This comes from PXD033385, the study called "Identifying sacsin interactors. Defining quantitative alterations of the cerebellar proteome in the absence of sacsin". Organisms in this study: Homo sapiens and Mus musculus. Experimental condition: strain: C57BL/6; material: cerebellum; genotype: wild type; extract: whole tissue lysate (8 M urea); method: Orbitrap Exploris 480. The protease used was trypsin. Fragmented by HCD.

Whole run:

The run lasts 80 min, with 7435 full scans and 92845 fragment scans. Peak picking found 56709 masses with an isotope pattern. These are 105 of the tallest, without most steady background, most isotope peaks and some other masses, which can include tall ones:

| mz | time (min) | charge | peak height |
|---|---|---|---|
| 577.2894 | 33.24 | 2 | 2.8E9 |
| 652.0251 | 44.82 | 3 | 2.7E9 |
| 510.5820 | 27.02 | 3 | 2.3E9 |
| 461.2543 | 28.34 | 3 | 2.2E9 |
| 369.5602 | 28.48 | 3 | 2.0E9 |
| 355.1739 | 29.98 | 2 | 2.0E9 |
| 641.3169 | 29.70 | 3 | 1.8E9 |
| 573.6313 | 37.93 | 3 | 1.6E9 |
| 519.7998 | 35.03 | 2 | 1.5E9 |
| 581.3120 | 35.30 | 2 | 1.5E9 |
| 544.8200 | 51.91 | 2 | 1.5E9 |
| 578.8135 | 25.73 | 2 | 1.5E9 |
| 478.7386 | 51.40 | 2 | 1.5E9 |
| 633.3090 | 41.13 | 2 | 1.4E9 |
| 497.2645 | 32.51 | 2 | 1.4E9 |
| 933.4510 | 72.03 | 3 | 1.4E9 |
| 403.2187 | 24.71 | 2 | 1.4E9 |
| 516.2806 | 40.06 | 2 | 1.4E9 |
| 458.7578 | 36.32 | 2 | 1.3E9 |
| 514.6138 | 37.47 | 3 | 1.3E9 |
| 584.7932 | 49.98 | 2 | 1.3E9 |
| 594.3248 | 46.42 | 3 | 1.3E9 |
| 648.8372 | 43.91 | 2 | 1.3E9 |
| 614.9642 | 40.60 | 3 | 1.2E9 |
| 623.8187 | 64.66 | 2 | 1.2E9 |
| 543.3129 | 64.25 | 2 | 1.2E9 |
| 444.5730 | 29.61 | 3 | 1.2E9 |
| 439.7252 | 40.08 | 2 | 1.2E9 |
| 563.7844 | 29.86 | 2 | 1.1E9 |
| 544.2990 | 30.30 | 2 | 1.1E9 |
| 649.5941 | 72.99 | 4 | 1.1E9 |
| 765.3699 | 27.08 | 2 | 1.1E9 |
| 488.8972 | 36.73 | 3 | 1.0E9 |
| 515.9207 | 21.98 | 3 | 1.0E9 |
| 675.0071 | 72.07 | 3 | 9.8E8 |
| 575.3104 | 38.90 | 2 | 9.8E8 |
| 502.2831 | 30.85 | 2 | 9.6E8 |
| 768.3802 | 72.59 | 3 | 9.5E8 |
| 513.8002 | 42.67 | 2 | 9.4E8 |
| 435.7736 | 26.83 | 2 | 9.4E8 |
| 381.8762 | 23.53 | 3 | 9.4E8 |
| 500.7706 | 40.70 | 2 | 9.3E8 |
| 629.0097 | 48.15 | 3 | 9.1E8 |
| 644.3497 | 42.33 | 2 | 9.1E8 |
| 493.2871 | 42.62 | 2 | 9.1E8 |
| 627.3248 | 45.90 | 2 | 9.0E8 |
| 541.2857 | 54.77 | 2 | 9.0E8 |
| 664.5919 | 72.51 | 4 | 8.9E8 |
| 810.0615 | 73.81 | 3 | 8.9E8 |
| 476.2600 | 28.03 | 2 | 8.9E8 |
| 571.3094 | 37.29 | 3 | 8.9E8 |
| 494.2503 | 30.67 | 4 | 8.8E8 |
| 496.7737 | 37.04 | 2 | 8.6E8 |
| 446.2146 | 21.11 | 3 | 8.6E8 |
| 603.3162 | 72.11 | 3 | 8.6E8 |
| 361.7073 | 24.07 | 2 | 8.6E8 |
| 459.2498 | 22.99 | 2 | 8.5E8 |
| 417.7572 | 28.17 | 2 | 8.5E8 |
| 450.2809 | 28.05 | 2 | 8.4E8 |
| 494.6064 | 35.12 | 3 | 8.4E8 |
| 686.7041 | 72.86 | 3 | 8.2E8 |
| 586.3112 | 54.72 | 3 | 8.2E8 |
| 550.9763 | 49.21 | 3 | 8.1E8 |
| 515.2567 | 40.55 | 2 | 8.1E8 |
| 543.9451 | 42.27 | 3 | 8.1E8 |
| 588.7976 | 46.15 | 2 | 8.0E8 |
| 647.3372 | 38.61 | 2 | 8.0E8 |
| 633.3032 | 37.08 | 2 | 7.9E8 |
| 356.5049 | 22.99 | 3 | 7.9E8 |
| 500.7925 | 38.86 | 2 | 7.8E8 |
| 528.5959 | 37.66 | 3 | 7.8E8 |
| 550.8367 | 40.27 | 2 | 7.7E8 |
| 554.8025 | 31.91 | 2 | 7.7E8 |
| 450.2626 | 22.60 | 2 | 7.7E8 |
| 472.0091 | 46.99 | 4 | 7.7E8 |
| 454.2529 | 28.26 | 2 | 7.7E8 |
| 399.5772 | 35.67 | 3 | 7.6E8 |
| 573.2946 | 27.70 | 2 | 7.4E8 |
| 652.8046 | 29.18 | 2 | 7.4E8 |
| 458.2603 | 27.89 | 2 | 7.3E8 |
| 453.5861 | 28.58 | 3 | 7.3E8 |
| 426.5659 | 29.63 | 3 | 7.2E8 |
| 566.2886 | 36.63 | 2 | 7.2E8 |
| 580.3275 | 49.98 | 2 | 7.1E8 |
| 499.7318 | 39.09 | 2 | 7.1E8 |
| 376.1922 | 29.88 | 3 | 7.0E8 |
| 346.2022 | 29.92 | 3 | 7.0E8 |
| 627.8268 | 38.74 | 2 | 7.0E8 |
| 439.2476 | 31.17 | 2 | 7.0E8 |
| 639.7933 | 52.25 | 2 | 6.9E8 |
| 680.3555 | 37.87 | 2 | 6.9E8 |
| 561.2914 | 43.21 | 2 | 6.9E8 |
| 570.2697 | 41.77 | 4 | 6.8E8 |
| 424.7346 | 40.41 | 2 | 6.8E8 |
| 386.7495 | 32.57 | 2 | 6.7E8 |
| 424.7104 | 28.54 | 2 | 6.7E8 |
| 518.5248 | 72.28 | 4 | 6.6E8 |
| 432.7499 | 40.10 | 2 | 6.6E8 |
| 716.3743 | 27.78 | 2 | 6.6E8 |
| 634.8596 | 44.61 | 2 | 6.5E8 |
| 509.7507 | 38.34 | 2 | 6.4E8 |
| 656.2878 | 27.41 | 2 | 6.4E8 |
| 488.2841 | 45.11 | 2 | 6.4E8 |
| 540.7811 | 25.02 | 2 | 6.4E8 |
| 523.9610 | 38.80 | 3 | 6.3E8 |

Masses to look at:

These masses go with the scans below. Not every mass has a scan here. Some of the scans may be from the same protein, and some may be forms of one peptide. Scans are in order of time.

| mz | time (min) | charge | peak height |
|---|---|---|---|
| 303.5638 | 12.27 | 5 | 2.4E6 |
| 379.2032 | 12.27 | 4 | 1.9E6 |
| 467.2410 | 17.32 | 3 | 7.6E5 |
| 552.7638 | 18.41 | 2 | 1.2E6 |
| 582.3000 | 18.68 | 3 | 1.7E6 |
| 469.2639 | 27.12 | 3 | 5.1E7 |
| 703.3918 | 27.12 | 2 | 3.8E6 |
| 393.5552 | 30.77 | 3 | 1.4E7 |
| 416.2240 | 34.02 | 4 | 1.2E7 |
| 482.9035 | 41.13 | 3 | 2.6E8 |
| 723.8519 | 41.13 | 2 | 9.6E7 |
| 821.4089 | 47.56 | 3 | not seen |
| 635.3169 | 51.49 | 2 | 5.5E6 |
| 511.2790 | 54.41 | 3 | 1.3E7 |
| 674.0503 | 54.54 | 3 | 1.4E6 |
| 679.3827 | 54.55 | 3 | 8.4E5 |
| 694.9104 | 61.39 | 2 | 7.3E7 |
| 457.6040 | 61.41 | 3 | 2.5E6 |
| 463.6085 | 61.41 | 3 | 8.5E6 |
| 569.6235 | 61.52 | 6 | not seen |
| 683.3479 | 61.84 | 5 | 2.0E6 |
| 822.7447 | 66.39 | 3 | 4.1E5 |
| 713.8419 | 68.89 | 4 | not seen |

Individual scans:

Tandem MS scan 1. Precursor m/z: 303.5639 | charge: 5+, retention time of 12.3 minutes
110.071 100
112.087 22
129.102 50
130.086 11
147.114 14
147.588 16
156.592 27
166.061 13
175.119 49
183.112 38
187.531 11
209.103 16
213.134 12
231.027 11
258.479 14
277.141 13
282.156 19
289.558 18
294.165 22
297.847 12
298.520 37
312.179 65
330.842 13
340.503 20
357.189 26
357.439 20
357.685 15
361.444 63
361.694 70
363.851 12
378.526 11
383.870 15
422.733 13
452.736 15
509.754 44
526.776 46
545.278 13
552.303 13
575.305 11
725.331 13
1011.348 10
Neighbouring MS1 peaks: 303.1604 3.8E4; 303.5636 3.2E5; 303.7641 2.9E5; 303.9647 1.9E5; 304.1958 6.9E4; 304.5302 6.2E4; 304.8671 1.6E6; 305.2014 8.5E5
Peptide candidates: {"AHRPPREMNIHR": "99%"}
Peak annotations: imm. H = 110.071, y2 = 312.179, y1 = 175.119, y8++ = 526.776, y2++ = 156.592, imm. R-NH3 = 112.087, b7+++ = 282.156, b2 = 209.103, y9+++ = 383.870, b9++ = 545.278, b7++ = 422.733, b9+++ = 363.851, y3++ = 213.134, y9++ = 575.305

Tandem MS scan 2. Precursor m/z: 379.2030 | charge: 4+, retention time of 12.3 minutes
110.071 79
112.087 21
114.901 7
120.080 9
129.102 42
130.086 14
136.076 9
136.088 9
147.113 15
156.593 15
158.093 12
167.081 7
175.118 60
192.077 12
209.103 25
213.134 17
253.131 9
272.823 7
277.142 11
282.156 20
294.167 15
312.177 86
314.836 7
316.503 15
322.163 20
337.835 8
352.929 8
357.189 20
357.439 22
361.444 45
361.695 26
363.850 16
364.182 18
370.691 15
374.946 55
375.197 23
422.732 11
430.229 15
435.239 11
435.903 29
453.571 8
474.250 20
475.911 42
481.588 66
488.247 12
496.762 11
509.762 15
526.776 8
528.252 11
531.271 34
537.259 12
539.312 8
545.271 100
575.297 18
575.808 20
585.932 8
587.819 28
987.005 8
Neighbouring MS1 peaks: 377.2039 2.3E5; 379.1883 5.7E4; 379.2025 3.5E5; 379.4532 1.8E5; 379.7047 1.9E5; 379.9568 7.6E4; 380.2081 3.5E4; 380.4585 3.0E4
The same neutral mass as scan 1, at another charge and at about the same time. Shared peaks include that scan's b9++, b9+++, y1, y2, y2++, y3++, y8++ and y9++.
Peptide candidates: {"AHRPPREMNIHR": "99%"}
Peak annotations: b9++ = 545.271, y2 = 312.177, imm. H = 110.071, y11+++ = 481.588, y1 = 175.118, prec-NH3++++ = 374.946, y11++++ = 361.444, y10+++ = 435.903, y11++++ M+1 = 361.695, b2 = 209.103, prec-NH3++++ M+1 = 375.197, imm. R-NH3 = 112.087, b7+++ = 282.156, y9++ = 575.297, b9+++ M+1 = 364.182, y3++ = 213.134, b9+++ = 363.850, y2++ = 156.593, y2-H2O = 294.167, b8++ = 488.247, y1-NH3 = 158.093, b7++ = 422.732, y4 = 539.312, y8++ = 526.776

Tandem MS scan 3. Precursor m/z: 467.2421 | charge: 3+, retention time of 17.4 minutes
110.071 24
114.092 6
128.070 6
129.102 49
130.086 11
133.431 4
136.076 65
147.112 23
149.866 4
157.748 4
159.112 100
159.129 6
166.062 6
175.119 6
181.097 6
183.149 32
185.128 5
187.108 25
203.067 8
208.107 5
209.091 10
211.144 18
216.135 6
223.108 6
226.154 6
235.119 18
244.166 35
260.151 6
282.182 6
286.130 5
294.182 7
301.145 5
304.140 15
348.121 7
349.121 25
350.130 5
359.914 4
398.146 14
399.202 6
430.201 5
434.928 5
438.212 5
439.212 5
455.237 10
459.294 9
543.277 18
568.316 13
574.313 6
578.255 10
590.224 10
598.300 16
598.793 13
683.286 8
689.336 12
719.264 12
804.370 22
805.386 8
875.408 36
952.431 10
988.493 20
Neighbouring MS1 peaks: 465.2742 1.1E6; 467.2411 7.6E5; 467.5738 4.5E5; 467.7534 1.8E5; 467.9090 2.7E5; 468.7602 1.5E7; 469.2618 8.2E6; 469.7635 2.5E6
Peptide candidates: {"SVQPLADDDSKPK": "90%"}
Peak annotations: a2 = 159.112, y1-H2O = 129.102, y8 = 875.408, y2 = 244.166, internal PL-CO = 183.149, b2 = 187.108, y1 = 147.112, y7 = 804.370, y9 = 988.493, internal PL = 211.144, y10++ = 543.277, y11-H2O++ = 598.300, y11-NH3++ = 598.793, y6 = 689.336, y1-NH3 = 130.086, y4 = 459.294, internal DS = 203.067, internal PLA = 282.182, internal SK = 216.135, y2-H2O = 226.154, y5 = 574.313, internal LA = 185.128, y8++ = 438.212

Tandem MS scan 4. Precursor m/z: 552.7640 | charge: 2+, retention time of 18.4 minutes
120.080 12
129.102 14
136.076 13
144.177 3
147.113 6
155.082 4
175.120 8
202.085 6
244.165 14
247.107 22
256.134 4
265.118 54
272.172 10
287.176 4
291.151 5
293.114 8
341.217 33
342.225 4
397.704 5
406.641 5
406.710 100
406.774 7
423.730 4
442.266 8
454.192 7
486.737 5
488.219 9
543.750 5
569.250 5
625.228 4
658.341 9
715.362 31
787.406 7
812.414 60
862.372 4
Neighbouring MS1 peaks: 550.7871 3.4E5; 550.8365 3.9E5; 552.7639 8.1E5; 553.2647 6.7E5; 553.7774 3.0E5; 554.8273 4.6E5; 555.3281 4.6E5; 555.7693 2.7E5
Peptide candidates: {"EYPGSETPPK": "99%"}
Peak annotations: y8++ = 406.710, y8 = 812.414, a2 = 265.118, y3 = 341.217, y7 = 715.362, y2 = 244.165, y1-H2O = 129.102, imm. Y = 136.076, y6 = 658.341, b2 = 293.114, y4 = 442.266, y1 = 147.113, y8-H2O++ = 397.704, internal PG = 155.082

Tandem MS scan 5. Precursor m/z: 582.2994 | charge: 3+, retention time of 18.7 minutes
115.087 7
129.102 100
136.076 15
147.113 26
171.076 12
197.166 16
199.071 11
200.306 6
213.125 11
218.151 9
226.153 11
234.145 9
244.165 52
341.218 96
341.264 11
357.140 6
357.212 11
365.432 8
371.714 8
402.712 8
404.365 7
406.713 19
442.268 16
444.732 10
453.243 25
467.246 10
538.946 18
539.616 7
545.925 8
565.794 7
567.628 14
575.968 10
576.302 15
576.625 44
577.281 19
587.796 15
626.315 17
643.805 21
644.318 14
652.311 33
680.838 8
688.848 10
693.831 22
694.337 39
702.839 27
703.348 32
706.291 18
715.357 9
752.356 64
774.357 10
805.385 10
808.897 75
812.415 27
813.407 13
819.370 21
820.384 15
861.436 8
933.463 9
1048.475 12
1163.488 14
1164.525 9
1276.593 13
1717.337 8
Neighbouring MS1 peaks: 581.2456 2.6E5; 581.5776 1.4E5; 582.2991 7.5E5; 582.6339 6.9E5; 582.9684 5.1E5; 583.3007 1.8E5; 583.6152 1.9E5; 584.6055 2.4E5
Against scan 4, this peptide measures about 640.36 Da heavier. The peaks in common include scan 4's y1, y2, y3, y4, y7, y8 and y8++.
Peptide candidates: {"KLDQREYPGSETPPK": "99%"}
Peak annotations: y1-H2O = 129.102, y3 = 341.218, y14++ = 808.897, y13++ = 752.356, y2 = 244.165, prec-NH3+++ = 576.625, b11++ = 652.311, y8 = 812.415, b12++ = 702.839, y1 = 147.113, b12-H2O++ = 693.831, b11-NH3++ = 643.805, y8++ = 406.713, y4 = 442.268, imm. Y = 136.076, b10++ = 587.796, prec-H2O+++ = 576.302, b3 = 357.212, y2-H2O = 226.153, y4-NH3++ = 213.125, b7++ = 467.246, y7 = 715.357

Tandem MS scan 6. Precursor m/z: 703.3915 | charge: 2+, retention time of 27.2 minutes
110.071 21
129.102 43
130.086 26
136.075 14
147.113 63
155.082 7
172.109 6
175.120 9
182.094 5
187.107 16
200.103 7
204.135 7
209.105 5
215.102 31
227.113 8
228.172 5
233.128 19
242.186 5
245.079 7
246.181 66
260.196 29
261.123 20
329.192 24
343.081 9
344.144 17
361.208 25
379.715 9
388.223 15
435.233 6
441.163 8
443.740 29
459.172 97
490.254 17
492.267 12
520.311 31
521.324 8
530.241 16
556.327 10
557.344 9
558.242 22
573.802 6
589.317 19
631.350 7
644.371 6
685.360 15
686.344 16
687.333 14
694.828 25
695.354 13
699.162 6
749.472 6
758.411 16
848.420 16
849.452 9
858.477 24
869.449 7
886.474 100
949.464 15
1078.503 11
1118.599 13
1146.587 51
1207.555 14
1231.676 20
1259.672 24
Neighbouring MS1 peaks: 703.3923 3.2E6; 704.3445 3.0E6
Peptide candidates: {"SRVTLSNQPYIK": "99%"}
Peak annotations: b8 = 886.474, y1 = 147.113, b10 = 1146.587, y1-H2O = 129.102, y4 = 520.311, b8++ = 443.740, y2 = 260.196, y1-NH3 = 130.086, a8 = 858.477, b11 = 1259.672, a11 = 1231.676, b7 = 758.411, imm. Y = 136.075, a10 = 1118.599, b9++ = 492.267, y7 = 849.452, b5 = 557.344, b7++ = 379.715, b2-NH3 = 227.113, y5-NH3 = 631.350, b8-NH3 = 869.449, b10++ = 573.802, b6 = 644.371, y2-H2O = 242.186
Probably co-isolated: QAEETYENIPGR/2 at m/z 703.83, with y1 = 175.120, b2 = 200.103, y3 = 329.192, y6 = 685.360, y7 = 848.420, y10 = 1207.555

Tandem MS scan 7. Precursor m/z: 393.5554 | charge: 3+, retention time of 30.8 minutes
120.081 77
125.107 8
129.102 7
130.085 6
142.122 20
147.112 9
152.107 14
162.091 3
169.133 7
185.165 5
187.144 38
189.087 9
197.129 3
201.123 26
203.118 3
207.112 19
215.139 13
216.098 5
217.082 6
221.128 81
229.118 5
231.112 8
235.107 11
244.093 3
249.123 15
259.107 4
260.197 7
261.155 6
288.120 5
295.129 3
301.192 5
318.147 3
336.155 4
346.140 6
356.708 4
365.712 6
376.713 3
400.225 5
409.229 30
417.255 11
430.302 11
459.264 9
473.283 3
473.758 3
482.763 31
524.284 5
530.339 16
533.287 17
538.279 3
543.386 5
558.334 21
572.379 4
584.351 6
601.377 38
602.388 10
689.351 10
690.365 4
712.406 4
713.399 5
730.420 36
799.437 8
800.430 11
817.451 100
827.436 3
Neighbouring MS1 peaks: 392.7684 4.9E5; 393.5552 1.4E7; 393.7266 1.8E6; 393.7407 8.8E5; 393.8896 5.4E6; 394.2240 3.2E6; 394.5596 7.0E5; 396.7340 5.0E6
Peptide candidates: {"LTFSEAIRNK": "99%"}
Peak annotations: y7 = 817.451, internal TF-CO = 221.128, imm. F = 120.081, a2 = 187.144, y5 = 601.377, y6 = 730.420, y8++ = 482.763, y7++ = 409.229, internal FS-CO = 207.112, y9++ = 533.287, y4 = 530.339, internal TF = 249.123, b2 = 215.139, y3 = 417.255, y7-NH3 = 800.430, internal FS = 235.107, internal SE-CO = 189.087, y1 = 147.112, internal TF-H2O = 231.112, y7-H2O = 799.437, y1-H2O = 129.102, y2 = 261.155, y6++ = 365.712, internal SE = 217.082, y1-NH3 = 130.085, y5-NH3 = 584.351, y9-H2O++ = 524.284, y5++ = 301.192, y3-NH3 = 400.225, internal SEA = 288.120, y6-NH3 = 713.399, y6-H2O++ = 356.708, y6-H2O = 712.406, internal TFS = 336.155, b2-H2O = 197.129, internal TFS-H2O = 318.147, y8-H2O++ = 473.758

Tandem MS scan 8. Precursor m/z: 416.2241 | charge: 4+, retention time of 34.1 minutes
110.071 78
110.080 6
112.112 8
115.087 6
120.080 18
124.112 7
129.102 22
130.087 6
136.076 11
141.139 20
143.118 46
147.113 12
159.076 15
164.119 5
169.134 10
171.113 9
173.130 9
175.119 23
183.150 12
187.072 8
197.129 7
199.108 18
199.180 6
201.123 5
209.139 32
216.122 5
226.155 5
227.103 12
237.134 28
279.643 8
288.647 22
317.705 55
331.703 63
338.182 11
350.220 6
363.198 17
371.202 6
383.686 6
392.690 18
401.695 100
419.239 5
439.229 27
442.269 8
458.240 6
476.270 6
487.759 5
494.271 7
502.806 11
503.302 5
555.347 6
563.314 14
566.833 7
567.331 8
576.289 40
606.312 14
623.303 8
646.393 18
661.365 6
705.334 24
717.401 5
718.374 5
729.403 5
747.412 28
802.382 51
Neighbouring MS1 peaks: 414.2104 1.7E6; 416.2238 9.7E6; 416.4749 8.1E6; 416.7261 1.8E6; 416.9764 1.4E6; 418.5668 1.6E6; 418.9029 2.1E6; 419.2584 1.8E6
Peptide candidates: {"HVLSGT(-18.01)LGIPEHTYR": "80%", "HVLS(-18.01)GTLGIPEHTYR": "5%", "other": "15%"}
These differ only in where the modification sits.
Peak annotations, taking the likeliest candidate: y6++ = 401.695, imm. H = 110.071, y6 = 802.382, internal LG-CO = 143.118, y4 = 576.289, a2 = 209.139, b2 = 237.134, b8 = 747.412, y3 = 439.229, y5 = 705.334, y1 = 175.119, y4++ = 288.647, y6-H2O++ = 392.690, internal PE-CO = 199.108, internal PE = 227.103, y2 = 338.182, imm. Y = 136.076, internal T(-18.01)L-CO = 169.134, internal LS-CO = 173.130, internal LG = 171.113, y4-H2O++ = 279.643, b5 = 494.271, internal T(-18.01)L = 197.129, b3 = 350.220, y7++ = 458.240, internal LS = 201.123, b4-H2O = 419.239, b8-H2O = 729.403

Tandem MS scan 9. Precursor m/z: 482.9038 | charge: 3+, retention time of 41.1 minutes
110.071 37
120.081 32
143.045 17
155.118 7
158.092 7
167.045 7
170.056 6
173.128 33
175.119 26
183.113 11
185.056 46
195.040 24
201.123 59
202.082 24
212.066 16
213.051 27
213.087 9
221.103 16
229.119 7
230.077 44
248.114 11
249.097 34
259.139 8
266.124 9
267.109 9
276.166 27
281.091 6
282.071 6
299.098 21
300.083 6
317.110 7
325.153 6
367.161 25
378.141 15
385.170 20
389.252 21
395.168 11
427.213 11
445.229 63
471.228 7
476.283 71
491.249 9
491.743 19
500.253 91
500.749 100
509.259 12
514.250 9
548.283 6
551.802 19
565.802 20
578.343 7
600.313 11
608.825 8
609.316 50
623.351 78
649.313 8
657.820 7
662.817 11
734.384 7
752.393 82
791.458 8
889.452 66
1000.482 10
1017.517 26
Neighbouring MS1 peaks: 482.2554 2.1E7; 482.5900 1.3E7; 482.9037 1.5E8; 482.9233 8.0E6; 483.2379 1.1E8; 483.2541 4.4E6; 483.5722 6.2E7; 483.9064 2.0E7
Peptide candidates: {"DNSIQHEFSLTR": "99%"}
Peak annotations: y8-NH3++ = 500.749, y8-H2O++ = 500.253, y6 = 752.393, y5 = 623.351, y4 = 476.283, y7 = 889.452, y7++ = 445.229, internal SI = 201.123, y10++ = 609.316, b2 = 230.077, imm. H = 110.071, internal HE-H2O = 249.097, internal SI-CO = 173.128, imm. F = 120.081, y2 = 276.166, b2-NH3 = 213.051, y1 = 175.119, y8 = 1017.517, a2 = 202.082, y3 = 389.252, b3-H2O = 299.098, y9++ = 565.802, b2-H2O = 212.066, y8++ = 509.259, internal SI-H2O = 183.113, y10-H2O++ = 600.313, internal QHE = 395.168, y8-NH3 = 1000.482, internal HE = 267.109, internal QH = 266.124, y2-NH3 = 259.139, y6-H2O = 734.384, b3 = 317.110, y11-NH3++ = 657.820, y1-NH3 = 158.092, b3-NH3 = 300.083

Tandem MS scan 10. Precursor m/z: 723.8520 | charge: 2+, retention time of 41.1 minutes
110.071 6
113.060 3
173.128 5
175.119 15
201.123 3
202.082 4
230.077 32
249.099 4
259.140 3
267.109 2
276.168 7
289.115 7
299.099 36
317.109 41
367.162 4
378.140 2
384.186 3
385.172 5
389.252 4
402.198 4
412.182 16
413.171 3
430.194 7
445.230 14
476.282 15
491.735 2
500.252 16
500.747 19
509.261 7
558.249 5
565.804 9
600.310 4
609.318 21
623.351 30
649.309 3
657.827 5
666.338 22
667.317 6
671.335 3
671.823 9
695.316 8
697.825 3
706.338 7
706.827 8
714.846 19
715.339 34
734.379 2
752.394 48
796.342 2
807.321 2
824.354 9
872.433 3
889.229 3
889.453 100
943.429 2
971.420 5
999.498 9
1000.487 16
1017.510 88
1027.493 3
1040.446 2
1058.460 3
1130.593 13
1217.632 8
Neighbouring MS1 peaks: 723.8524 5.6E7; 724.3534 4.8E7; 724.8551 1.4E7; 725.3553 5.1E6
Same neutral mass as scan 9, in a different charge state and at about the same time. Shared peaks include scan 9's y5, y6, y7, y7++, y8, y8++, y9++ and y10++.
Peptide candidates: {"DNSIQHEFSLTR": "99%"}
Peak annotations: y7 = 889.453, y8 = 1017.510, y6 = 752.394, b3 = 317.109, b3-H2O = 299.099, prec-NH3++ = 715.339, b2 = 230.077, y5 = 623.351, y11++ = 666.338, y10++ = 609.318, y8-NH3++ = 500.747, prec-H2O++ = 714.846, y8-NH3 = 1000.487, y8-H2O++ = 500.252, b4-H2O = 412.182, y4 = 476.282, y1 = 175.119, y7++ = 445.230, y9 = 1130.593, y8-H2O = 999.498, b7 = 824.354, y9++ = 565.804, b6 = 695.316, y10 = 1217.632, b4 = 430.194, a3 = 289.115, y8++ = 509.261, y2 = 276.168, a6 = 667.317, imm. H = 110.071, b8 = 971.420, internal SI-CO = 173.128, y11-NH3++ = 657.827, b5 = 558.249, a2 = 202.082, y3 = 389.252, a4 = 402.198, y10-H2O++ = 600.310, internal HE-H2O = 249.099, y7-NH3 = 872.433, internal SI = 201.123, y2-NH3 = 259.140, b4-NH3 = 413.171, b9 = 1058.460, a8 = 943.429, y6-H2O = 734.379, b9-H2O = 1040.446, internal HE = 267.109, b7-NH3 = 807.321

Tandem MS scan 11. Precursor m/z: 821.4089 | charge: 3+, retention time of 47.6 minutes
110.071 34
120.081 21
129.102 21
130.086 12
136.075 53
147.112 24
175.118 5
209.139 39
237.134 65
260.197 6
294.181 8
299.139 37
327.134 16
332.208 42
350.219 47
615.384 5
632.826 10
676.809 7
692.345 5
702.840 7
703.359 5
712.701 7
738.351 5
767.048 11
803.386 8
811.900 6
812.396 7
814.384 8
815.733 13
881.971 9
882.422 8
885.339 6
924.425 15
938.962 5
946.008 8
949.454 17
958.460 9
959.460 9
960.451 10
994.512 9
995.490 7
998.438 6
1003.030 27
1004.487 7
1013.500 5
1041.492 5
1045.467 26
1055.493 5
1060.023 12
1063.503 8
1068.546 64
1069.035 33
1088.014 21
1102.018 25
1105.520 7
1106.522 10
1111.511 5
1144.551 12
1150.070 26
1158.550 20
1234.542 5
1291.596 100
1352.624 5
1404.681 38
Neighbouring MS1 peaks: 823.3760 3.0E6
Peptide candidates: {"YYMNQVEETRYRVDQNLLK": "99%"}
Peak annotations: y17++ = 1068.546, imm. Y = 136.075, a2 = 299.139, y16++ = 1003.030, b16++ = 1045.467, y18++ = 1150.070, b17++ = 1102.018, y1 = 147.112, y1-H2O = 129.102, b18++ = 1158.550, b2 = 327.134, b14++ = 924.425, prec-NH3+++ = 815.733, y17-NH3++ = 1060.023, y1-NH3 = 130.086, y16-NH3++ = 994.512, y14++ = 881.971, y15++ = 946.008, y17+++ = 712.701, y2 = 260.197, y5 = 615.384

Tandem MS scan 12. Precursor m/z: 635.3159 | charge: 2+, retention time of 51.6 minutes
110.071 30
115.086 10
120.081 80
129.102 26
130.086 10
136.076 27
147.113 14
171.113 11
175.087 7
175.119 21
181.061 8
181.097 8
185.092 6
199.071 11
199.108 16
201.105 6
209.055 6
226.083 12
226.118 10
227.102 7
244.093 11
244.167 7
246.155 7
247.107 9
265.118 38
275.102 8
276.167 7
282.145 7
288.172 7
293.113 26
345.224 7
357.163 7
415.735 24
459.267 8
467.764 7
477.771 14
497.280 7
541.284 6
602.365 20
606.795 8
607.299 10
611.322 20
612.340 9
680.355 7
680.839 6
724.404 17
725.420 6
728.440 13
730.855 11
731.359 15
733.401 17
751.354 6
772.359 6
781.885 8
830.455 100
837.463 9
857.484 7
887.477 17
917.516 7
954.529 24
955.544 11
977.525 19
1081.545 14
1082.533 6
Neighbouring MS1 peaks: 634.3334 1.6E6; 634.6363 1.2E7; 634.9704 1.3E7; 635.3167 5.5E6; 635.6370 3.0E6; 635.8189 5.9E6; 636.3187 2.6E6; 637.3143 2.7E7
Peptide candidates: {"EYFPMQVVTR": "99%"}
Peak annotations: y7 = 830.455, imm. F = 120.081, a2 = 265.118, imm. Y = 136.076, b2 = 293.113, y7++ = 415.735, y1 = 175.119, y5 = 602.365, y8 = 977.525, y6 = 733.401, b2-H2O = 275.102, y2 = 276.167, internal PMQ = 357.163

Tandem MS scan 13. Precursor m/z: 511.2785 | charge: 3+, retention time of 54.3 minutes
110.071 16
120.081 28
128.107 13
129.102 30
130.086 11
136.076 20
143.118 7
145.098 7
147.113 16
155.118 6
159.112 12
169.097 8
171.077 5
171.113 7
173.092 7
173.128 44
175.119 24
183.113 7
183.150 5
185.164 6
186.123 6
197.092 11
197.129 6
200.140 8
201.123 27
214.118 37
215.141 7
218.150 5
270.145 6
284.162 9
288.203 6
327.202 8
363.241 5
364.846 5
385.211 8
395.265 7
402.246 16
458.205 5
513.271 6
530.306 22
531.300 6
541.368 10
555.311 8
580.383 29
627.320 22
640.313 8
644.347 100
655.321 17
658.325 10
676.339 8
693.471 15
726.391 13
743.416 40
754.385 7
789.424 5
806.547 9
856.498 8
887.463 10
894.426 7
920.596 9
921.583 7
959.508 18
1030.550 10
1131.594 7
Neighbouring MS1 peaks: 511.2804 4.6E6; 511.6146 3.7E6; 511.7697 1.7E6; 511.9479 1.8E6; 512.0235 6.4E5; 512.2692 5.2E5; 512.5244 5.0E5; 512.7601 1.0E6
Peptide candidates: {"VTSLTACLVNQNLR": "99%"}
Peak annotations: y5 = 644.347, a2 = 173.128, y6 = 743.416, internal VN = 214.118, b2 = 201.123, y1 = 175.119, y4 = 530.306, y5-NH3 = 627.320, y8 = 959.508, y3 = 402.246, y6-NH3 = 726.391, b7-H2O = 658.325, y9 = 1030.550, internal LVN = 327.202, b7 = 676.339, y7 = 856.498, b6-H2O = 555.311, y10 = 1131.594, internal TA-CO = 145.098, internal TA = 173.092, internal LT = 215.141, b2-H2O = 183.113, internal LT-H2O = 197.129, y2 = 288.203, b3-H2O = 270.145, internal VN-CO = 186.123, b8 = 789.424

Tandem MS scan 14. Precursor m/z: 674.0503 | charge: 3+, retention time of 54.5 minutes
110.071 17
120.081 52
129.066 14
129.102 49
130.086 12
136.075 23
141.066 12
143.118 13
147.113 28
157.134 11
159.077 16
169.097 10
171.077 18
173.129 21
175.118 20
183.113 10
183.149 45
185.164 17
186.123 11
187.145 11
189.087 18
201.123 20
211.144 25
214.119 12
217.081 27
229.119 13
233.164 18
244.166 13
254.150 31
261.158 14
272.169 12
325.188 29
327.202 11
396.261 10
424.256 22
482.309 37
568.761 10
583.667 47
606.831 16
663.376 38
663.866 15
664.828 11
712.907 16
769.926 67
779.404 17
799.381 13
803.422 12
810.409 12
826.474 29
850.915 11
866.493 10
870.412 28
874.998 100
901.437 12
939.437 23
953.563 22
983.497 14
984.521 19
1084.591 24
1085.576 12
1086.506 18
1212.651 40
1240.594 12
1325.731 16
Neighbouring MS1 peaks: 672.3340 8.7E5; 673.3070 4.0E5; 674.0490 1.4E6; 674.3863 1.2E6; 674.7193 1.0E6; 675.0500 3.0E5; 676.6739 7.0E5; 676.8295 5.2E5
Peptide candidates: {"GTLPLNVIQMSQQKPLPR": "99%"}
Peak annotations: b16++ = 874.998, b14++ = 769.926, y15+++ = 583.667, y10 = 1212.651, y11++ = 663.376, y4 = 482.309, b3-H2O = 254.150, internal PLN = 325.188, y14++ = 826.474, y9 = 1084.591, y8 = 953.563, internal PLNV = 424.256, y1 = 175.118, y12++ = 712.907, y11 = 1325.731, b2 = 159.077, y10++ = 606.831, a3 = 244.166, y2 = 272.169, b2-H2O = 141.066, internal LNV = 327.202, b16-NH3++ = 866.493

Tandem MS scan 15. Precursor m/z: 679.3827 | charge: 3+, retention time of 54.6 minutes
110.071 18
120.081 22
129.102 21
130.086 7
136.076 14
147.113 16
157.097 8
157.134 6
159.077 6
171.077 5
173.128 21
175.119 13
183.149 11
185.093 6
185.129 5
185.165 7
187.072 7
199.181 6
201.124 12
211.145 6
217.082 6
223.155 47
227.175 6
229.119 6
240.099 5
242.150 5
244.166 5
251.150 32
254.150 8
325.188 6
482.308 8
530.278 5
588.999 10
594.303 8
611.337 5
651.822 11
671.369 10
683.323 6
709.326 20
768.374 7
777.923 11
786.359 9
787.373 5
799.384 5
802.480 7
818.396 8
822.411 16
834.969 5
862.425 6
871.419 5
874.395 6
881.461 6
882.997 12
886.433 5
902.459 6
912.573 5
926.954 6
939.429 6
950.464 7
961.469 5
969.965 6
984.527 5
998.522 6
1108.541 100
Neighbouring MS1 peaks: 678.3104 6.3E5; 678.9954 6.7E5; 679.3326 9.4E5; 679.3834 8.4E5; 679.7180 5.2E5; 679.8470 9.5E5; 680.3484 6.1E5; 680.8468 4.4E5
Against scan 14, the neutral mass is about 16.00 Da heavier. Shared peaks include scan 14's b2, y1 and y4. Moved by the same mass, divided by the ion's charge: scan 14's b14++ to 777.923, b16++ to 882.997, y11++ to 671.369, y15+++ to 588.999.
Peptide candidates: {"GTLPLNVIQM(+15.99)SQQKPLPR": "90%"}
Peak annotations: y1 = 175.119, b16++ = 882.997, b14++ = 777.923, y11++ = 671.369, y15+++ = 588.999, b3-H2O = 254.150, y4 = 482.308, b2 = 159.077, a3 = 244.166

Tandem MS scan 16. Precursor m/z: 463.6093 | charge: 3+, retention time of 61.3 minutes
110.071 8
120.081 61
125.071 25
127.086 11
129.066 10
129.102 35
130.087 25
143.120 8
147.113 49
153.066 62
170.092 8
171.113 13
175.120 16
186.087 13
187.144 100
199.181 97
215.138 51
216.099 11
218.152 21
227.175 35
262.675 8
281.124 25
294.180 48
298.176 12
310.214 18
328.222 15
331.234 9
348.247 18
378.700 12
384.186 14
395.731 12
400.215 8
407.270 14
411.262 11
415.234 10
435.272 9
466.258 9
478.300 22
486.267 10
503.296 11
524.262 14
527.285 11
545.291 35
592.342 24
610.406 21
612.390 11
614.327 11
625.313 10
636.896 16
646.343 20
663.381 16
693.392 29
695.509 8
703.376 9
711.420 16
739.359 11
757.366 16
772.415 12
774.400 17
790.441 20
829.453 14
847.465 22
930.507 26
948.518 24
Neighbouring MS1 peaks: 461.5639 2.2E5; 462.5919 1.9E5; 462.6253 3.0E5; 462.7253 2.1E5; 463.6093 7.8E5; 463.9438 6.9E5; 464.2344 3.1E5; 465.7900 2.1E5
Peptide candidates: {"IITLTGPTNAIFK": "99%"}
Peak annotations: internal IT-CO = 187.144, a2 = 199.181, imm. F = 120.081, internal IT = 215.138, y1 = 147.113, y2 = 294.180, b2 = 227.175, y1-H2O = 129.102, y6 = 693.392, y9-H2O = 930.507, y1-NH3 = 130.087, y5 = 592.342, y9 = 948.518, y4 = 478.300, y8 = 847.465, y7 = 790.441, b3-H2O = 310.214, b3 = 328.222, y3 = 407.270, y8-H2O = 829.453, internal PTNA = 384.186, internal NA = 186.087, y7++ = 395.731, internal TN = 216.099, y8-H2O++ = 415.234
Probably co-isolated: RISEQFTAMFR/3 at m/z 462.57, with y1 = 175.120, b4 = 486.267, y4 = 524.262, b5 = 614.327, y5 = 625.313

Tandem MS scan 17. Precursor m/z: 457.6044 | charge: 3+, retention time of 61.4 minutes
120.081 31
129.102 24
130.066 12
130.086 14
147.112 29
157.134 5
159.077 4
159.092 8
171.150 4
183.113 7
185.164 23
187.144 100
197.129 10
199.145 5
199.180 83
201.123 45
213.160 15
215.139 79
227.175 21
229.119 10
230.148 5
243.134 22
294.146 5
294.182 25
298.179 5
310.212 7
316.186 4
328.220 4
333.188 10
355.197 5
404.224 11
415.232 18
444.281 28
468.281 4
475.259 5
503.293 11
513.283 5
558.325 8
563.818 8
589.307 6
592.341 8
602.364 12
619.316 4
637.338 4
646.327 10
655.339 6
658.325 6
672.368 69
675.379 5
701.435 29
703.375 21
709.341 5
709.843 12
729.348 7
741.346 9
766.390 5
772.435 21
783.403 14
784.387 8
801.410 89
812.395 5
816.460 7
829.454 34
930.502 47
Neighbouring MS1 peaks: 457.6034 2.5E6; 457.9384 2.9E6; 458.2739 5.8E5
Relative to scan 16, this peptide measures about 18.01 Da lighter. Recurring here: that scan's b2, b3, y1, y2 and y5. Moved by the same mass: scan 16's y6 to 675.379, y7 to 772.435, y8 to 829.454, y9 to 930.502.
Peptide candidates: {"IITLTGPT(-18.01)NAIFK": "90%"}
Peak annotations: a2 = 199.180, y9 = 930.502, y8 = 829.454, imm. F = 120.081, y1 = 147.112, y2 = 294.182, y1-H2O = 129.102, b2 = 227.175, y7 = 772.435, y8++ = 415.232, y1-NH3 = 130.086, y5 = 592.341, y11-H2O++ = 563.818, b3-H2O = 310.212, y6 = 675.379, y10-H2O++ = 513.283, internal TLT = 316.186, b3 = 328.220

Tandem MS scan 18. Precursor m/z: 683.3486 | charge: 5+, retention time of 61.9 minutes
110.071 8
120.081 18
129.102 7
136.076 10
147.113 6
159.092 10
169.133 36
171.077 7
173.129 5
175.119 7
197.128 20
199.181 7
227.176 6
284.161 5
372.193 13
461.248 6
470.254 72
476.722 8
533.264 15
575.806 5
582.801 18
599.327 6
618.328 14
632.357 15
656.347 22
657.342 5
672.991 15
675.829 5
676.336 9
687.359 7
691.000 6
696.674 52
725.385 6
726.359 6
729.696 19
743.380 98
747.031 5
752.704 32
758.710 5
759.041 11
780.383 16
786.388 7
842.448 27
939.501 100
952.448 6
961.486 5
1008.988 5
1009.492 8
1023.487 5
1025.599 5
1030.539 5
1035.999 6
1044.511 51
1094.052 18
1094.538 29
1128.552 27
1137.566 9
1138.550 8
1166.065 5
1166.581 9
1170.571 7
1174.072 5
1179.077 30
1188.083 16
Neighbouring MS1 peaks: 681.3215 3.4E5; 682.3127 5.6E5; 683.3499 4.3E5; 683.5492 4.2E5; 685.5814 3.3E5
Peptide candidates: {"WTNHRGAEIVADTFRDFAVSTVPVSGSSHLR": "99%"}
Peak annotations: y9 = 939.501, y7 = 743.380, y9++ = 470.254, b18+++ = 696.674, b18++ = 1044.511, internal VP-CO = 169.133, b21-H2O++ = 1179.077, y8 = 842.448, b20-H2O++ = 1128.552, y6 = 656.347, internal VP = 197.128, b19+++ = 729.696, imm. F = 120.081, b19++ = 1094.052, b10++ = 582.801, b21++ = 1188.083, b9++ = 533.264, b17+++ = 672.991, y7++ = 372.193, b20+++ M+1 = 759.041, imm. W = 159.092, b20++ = 1137.566, b12++ M+1 = 676.336, b8++ = 476.722, b17++ M+1 = 1009.492, imm. H = 110.071, y1 = 175.119, b18-NH3++ = 1035.999, y5 = 599.327, y9-H2O++ = 461.248, b13++ = 726.359, b8 = 952.448, b12++ = 675.829, internal PVS = 284.161, b17++ = 1008.988, b20+++ = 758.710

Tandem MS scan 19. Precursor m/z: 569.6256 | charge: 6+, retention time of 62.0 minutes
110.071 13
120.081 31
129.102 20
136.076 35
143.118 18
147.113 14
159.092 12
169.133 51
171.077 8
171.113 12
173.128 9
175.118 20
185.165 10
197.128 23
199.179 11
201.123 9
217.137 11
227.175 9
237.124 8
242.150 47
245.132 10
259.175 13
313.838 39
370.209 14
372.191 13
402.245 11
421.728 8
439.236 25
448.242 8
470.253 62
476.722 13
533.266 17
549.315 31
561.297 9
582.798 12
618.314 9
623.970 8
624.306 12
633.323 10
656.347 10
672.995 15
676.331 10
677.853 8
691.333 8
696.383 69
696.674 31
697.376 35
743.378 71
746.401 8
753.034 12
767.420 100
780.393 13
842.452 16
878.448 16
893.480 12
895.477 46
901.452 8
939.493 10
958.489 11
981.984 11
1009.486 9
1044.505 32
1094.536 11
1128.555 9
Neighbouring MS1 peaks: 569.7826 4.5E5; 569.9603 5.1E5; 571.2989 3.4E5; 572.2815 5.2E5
Same neutral mass as scan 18, at another charge and at about the same time. Shared peaks include that scan's b18+++, y1, y6, y7, y7++, y8, y9 and y9++.
Peptide candidates: {"WTNHRGAEIVADTFRDFAVSTVPVSGSSHLR": "90%"}
Peak annotations: y7 = 743.378, y9++ = 470.253, y9+++ = 313.838, b18++ = 1044.505, b18+++ = 696.674, imm. F = 120.081, y1 = 175.118, b9++ = 533.266, y8 = 842.452, b17+++ = 672.995, y7++ = 372.191, b8++ = 476.722, imm. H = 110.071, imm. W = 159.092, b16+++ M+1 = 624.306, b10++ = 582.798, y6 = 656.347, y9 = 939.493, b11++ = 618.314, y11-H2O++ = 561.297, b20-H2O++ = 1128.555, y8++ = 421.728, b16+++ = 623.970

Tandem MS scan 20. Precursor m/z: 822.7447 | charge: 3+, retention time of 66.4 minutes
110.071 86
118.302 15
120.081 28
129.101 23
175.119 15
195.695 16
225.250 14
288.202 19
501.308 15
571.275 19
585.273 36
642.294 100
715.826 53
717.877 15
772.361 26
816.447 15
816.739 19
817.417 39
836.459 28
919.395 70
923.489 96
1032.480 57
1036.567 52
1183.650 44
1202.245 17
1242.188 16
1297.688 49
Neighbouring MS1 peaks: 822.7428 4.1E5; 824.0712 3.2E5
Peptide candidates: {"DAYRSGGPDLHNFISSGFVTLGR": "90%"}
Peak annotations: b12++ = 642.294, y9 = 923.489, imm. H = 110.071, b9 = 919.395, b10 = 1032.480, b13++ = 715.826, y10 = 1036.567, y12 = 1297.688, y11 = 1183.650, b11++ = 585.273, imm. F = 120.081, y8 = 836.459, b14++ = 772.361, prec-H2O+++ = 816.739, y1 = 175.119, y13++ = 717.877

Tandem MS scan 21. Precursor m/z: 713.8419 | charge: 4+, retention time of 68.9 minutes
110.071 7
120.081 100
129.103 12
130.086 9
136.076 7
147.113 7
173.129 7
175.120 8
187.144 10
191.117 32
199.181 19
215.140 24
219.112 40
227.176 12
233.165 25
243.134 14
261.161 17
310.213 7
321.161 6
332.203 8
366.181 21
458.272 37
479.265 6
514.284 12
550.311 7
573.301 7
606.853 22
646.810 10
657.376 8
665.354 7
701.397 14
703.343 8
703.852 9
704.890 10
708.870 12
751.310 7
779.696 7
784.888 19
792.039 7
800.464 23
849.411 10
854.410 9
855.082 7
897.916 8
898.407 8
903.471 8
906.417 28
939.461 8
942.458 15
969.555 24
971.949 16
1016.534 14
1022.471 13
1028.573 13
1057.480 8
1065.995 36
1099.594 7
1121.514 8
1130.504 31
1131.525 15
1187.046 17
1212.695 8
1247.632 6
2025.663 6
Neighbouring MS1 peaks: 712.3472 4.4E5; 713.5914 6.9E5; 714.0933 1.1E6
Peptide candidates: {"FAFLLESTMNEYIEQRKPC(+57.02)DTMK as its M+1 isotope": "99%"}
Peak annotations: imm. F = 120.081, b2 = 219.112, y17++ = 1065.995, a2 = 191.117, y18++ = 1130.504, y14++ = 906.417, internal FL-CO = 233.165, internal LE-CO = 215.140, b3 = 366.181, y12++ = 784.888, internal LL-CO = 199.181, y19++ = 1187.046, internal FL = 261.161, y15++ = 971.949, internal LE = 243.134, y16++ = 1022.471, internal LL = 227.176, y1-H2O = 129.103, y13++ = 849.411, y10++ = 646.810, y1-NH3 = 130.086, y14-NH3++ = 897.916, y18-H2O++ = 1121.514, y17-NH3++ = 1057.480, y11++ = 703.343, imm. Y = 136.076, y6 = 751.310, y1 = 147.113, b4 = 479.265

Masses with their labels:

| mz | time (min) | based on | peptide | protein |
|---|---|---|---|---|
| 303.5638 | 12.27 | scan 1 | AHRPPREMNIHR | Shisa6 (or a close relative) |
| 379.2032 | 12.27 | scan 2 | AHRPPREMNIHR | Shisa6 (or a close relative) |
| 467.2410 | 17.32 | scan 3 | SVQPLADDDSKPK | Pde1b |
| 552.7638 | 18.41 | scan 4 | EYPGSETPPK | Gria4 |
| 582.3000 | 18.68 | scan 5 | KLDQREYPGSETPPK | Gria4 |
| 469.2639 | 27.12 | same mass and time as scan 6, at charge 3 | SRVTLSNQPYIK | Thy1 |
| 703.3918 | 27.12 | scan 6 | SRVTLSNQPYIK | Thy1 |
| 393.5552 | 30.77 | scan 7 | LTFSEAIRNK | Gria4 |
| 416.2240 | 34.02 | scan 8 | HVLSGT(-18.01)LGIPEHTYR (site uncertain) | Thy1 |
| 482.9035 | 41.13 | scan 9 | DNSIQHEFSLTR | Thy1 |
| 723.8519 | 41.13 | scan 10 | DNSIQHEFSLTR | Thy1 |
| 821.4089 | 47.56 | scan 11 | YYMNQVEETRYRVDQNLLK | Thop1 |
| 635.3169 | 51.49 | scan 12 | EYFPMQVVTR | Thop1 |
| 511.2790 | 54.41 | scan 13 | VTSLTACLVNQNLR | Thy1 |
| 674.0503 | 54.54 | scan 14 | GTLPLNVIQMSQQKPLPR | Shisa6 (or a close relative) |
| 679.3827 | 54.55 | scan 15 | GTLPLNVIQM(+15.99)SQQKPLPR | Shisa6 (or a close relative) |
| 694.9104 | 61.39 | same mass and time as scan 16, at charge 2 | IITLTGPTNAIFK | Pcbp1 |
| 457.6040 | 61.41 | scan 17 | IITLTGPT(-18.01)NAIFK | Pcbp1 |
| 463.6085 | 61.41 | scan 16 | IITLTGPTNAIFK | Pcbp1 |
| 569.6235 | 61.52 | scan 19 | WTNHRGAEIVADTFRDFAVSTVPVSGSSHLR | Ddah2 |
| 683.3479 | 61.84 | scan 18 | WTNHRGAEIVADTFRDFAVSTVPVSGSSHLR | Ddah2 |
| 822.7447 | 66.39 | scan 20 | DAYRSGGPDLHNFISSGFVTLGR | Shisa6 (or a close relative) |
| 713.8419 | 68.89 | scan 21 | FAFLLESTMNEYIEQRKPC(+57.02)DTMK as its M+1 isotope | Gria4 (or a close relative) |

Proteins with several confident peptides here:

- Scans 1, 2, 14, 15 and 20: 3 peptides of Isoform 2 of Protein shisa-6 (Shisa6, Q3UH99-2). These scans cover residues 208-219, 278-300 and 396-413 of its 557 residues. Each could also come from a close relative.
- Scans 4, 5, 7 and 21: 4 peptides of Glutamate receptor 4 (Gria4, Q9Z2W8). These scans cover residues 281-295, 722-744 and 849-858 of its 902 residues. 1 of the peptides could also come from a close relative.
- Scans 6, 8, 9, 10 and 13: 4 peptides of Thy-1 membrane glycoprotein (Thy1, P01831). These scans cover residues 22-35, 46-57 and 62-88 of its 162 residues.
- Scans 11 and 12: 2 peptides of Thimet oligopeptidase (Thop1, Q8C1A5). These scans cover residues 339-367 of its 687 residues.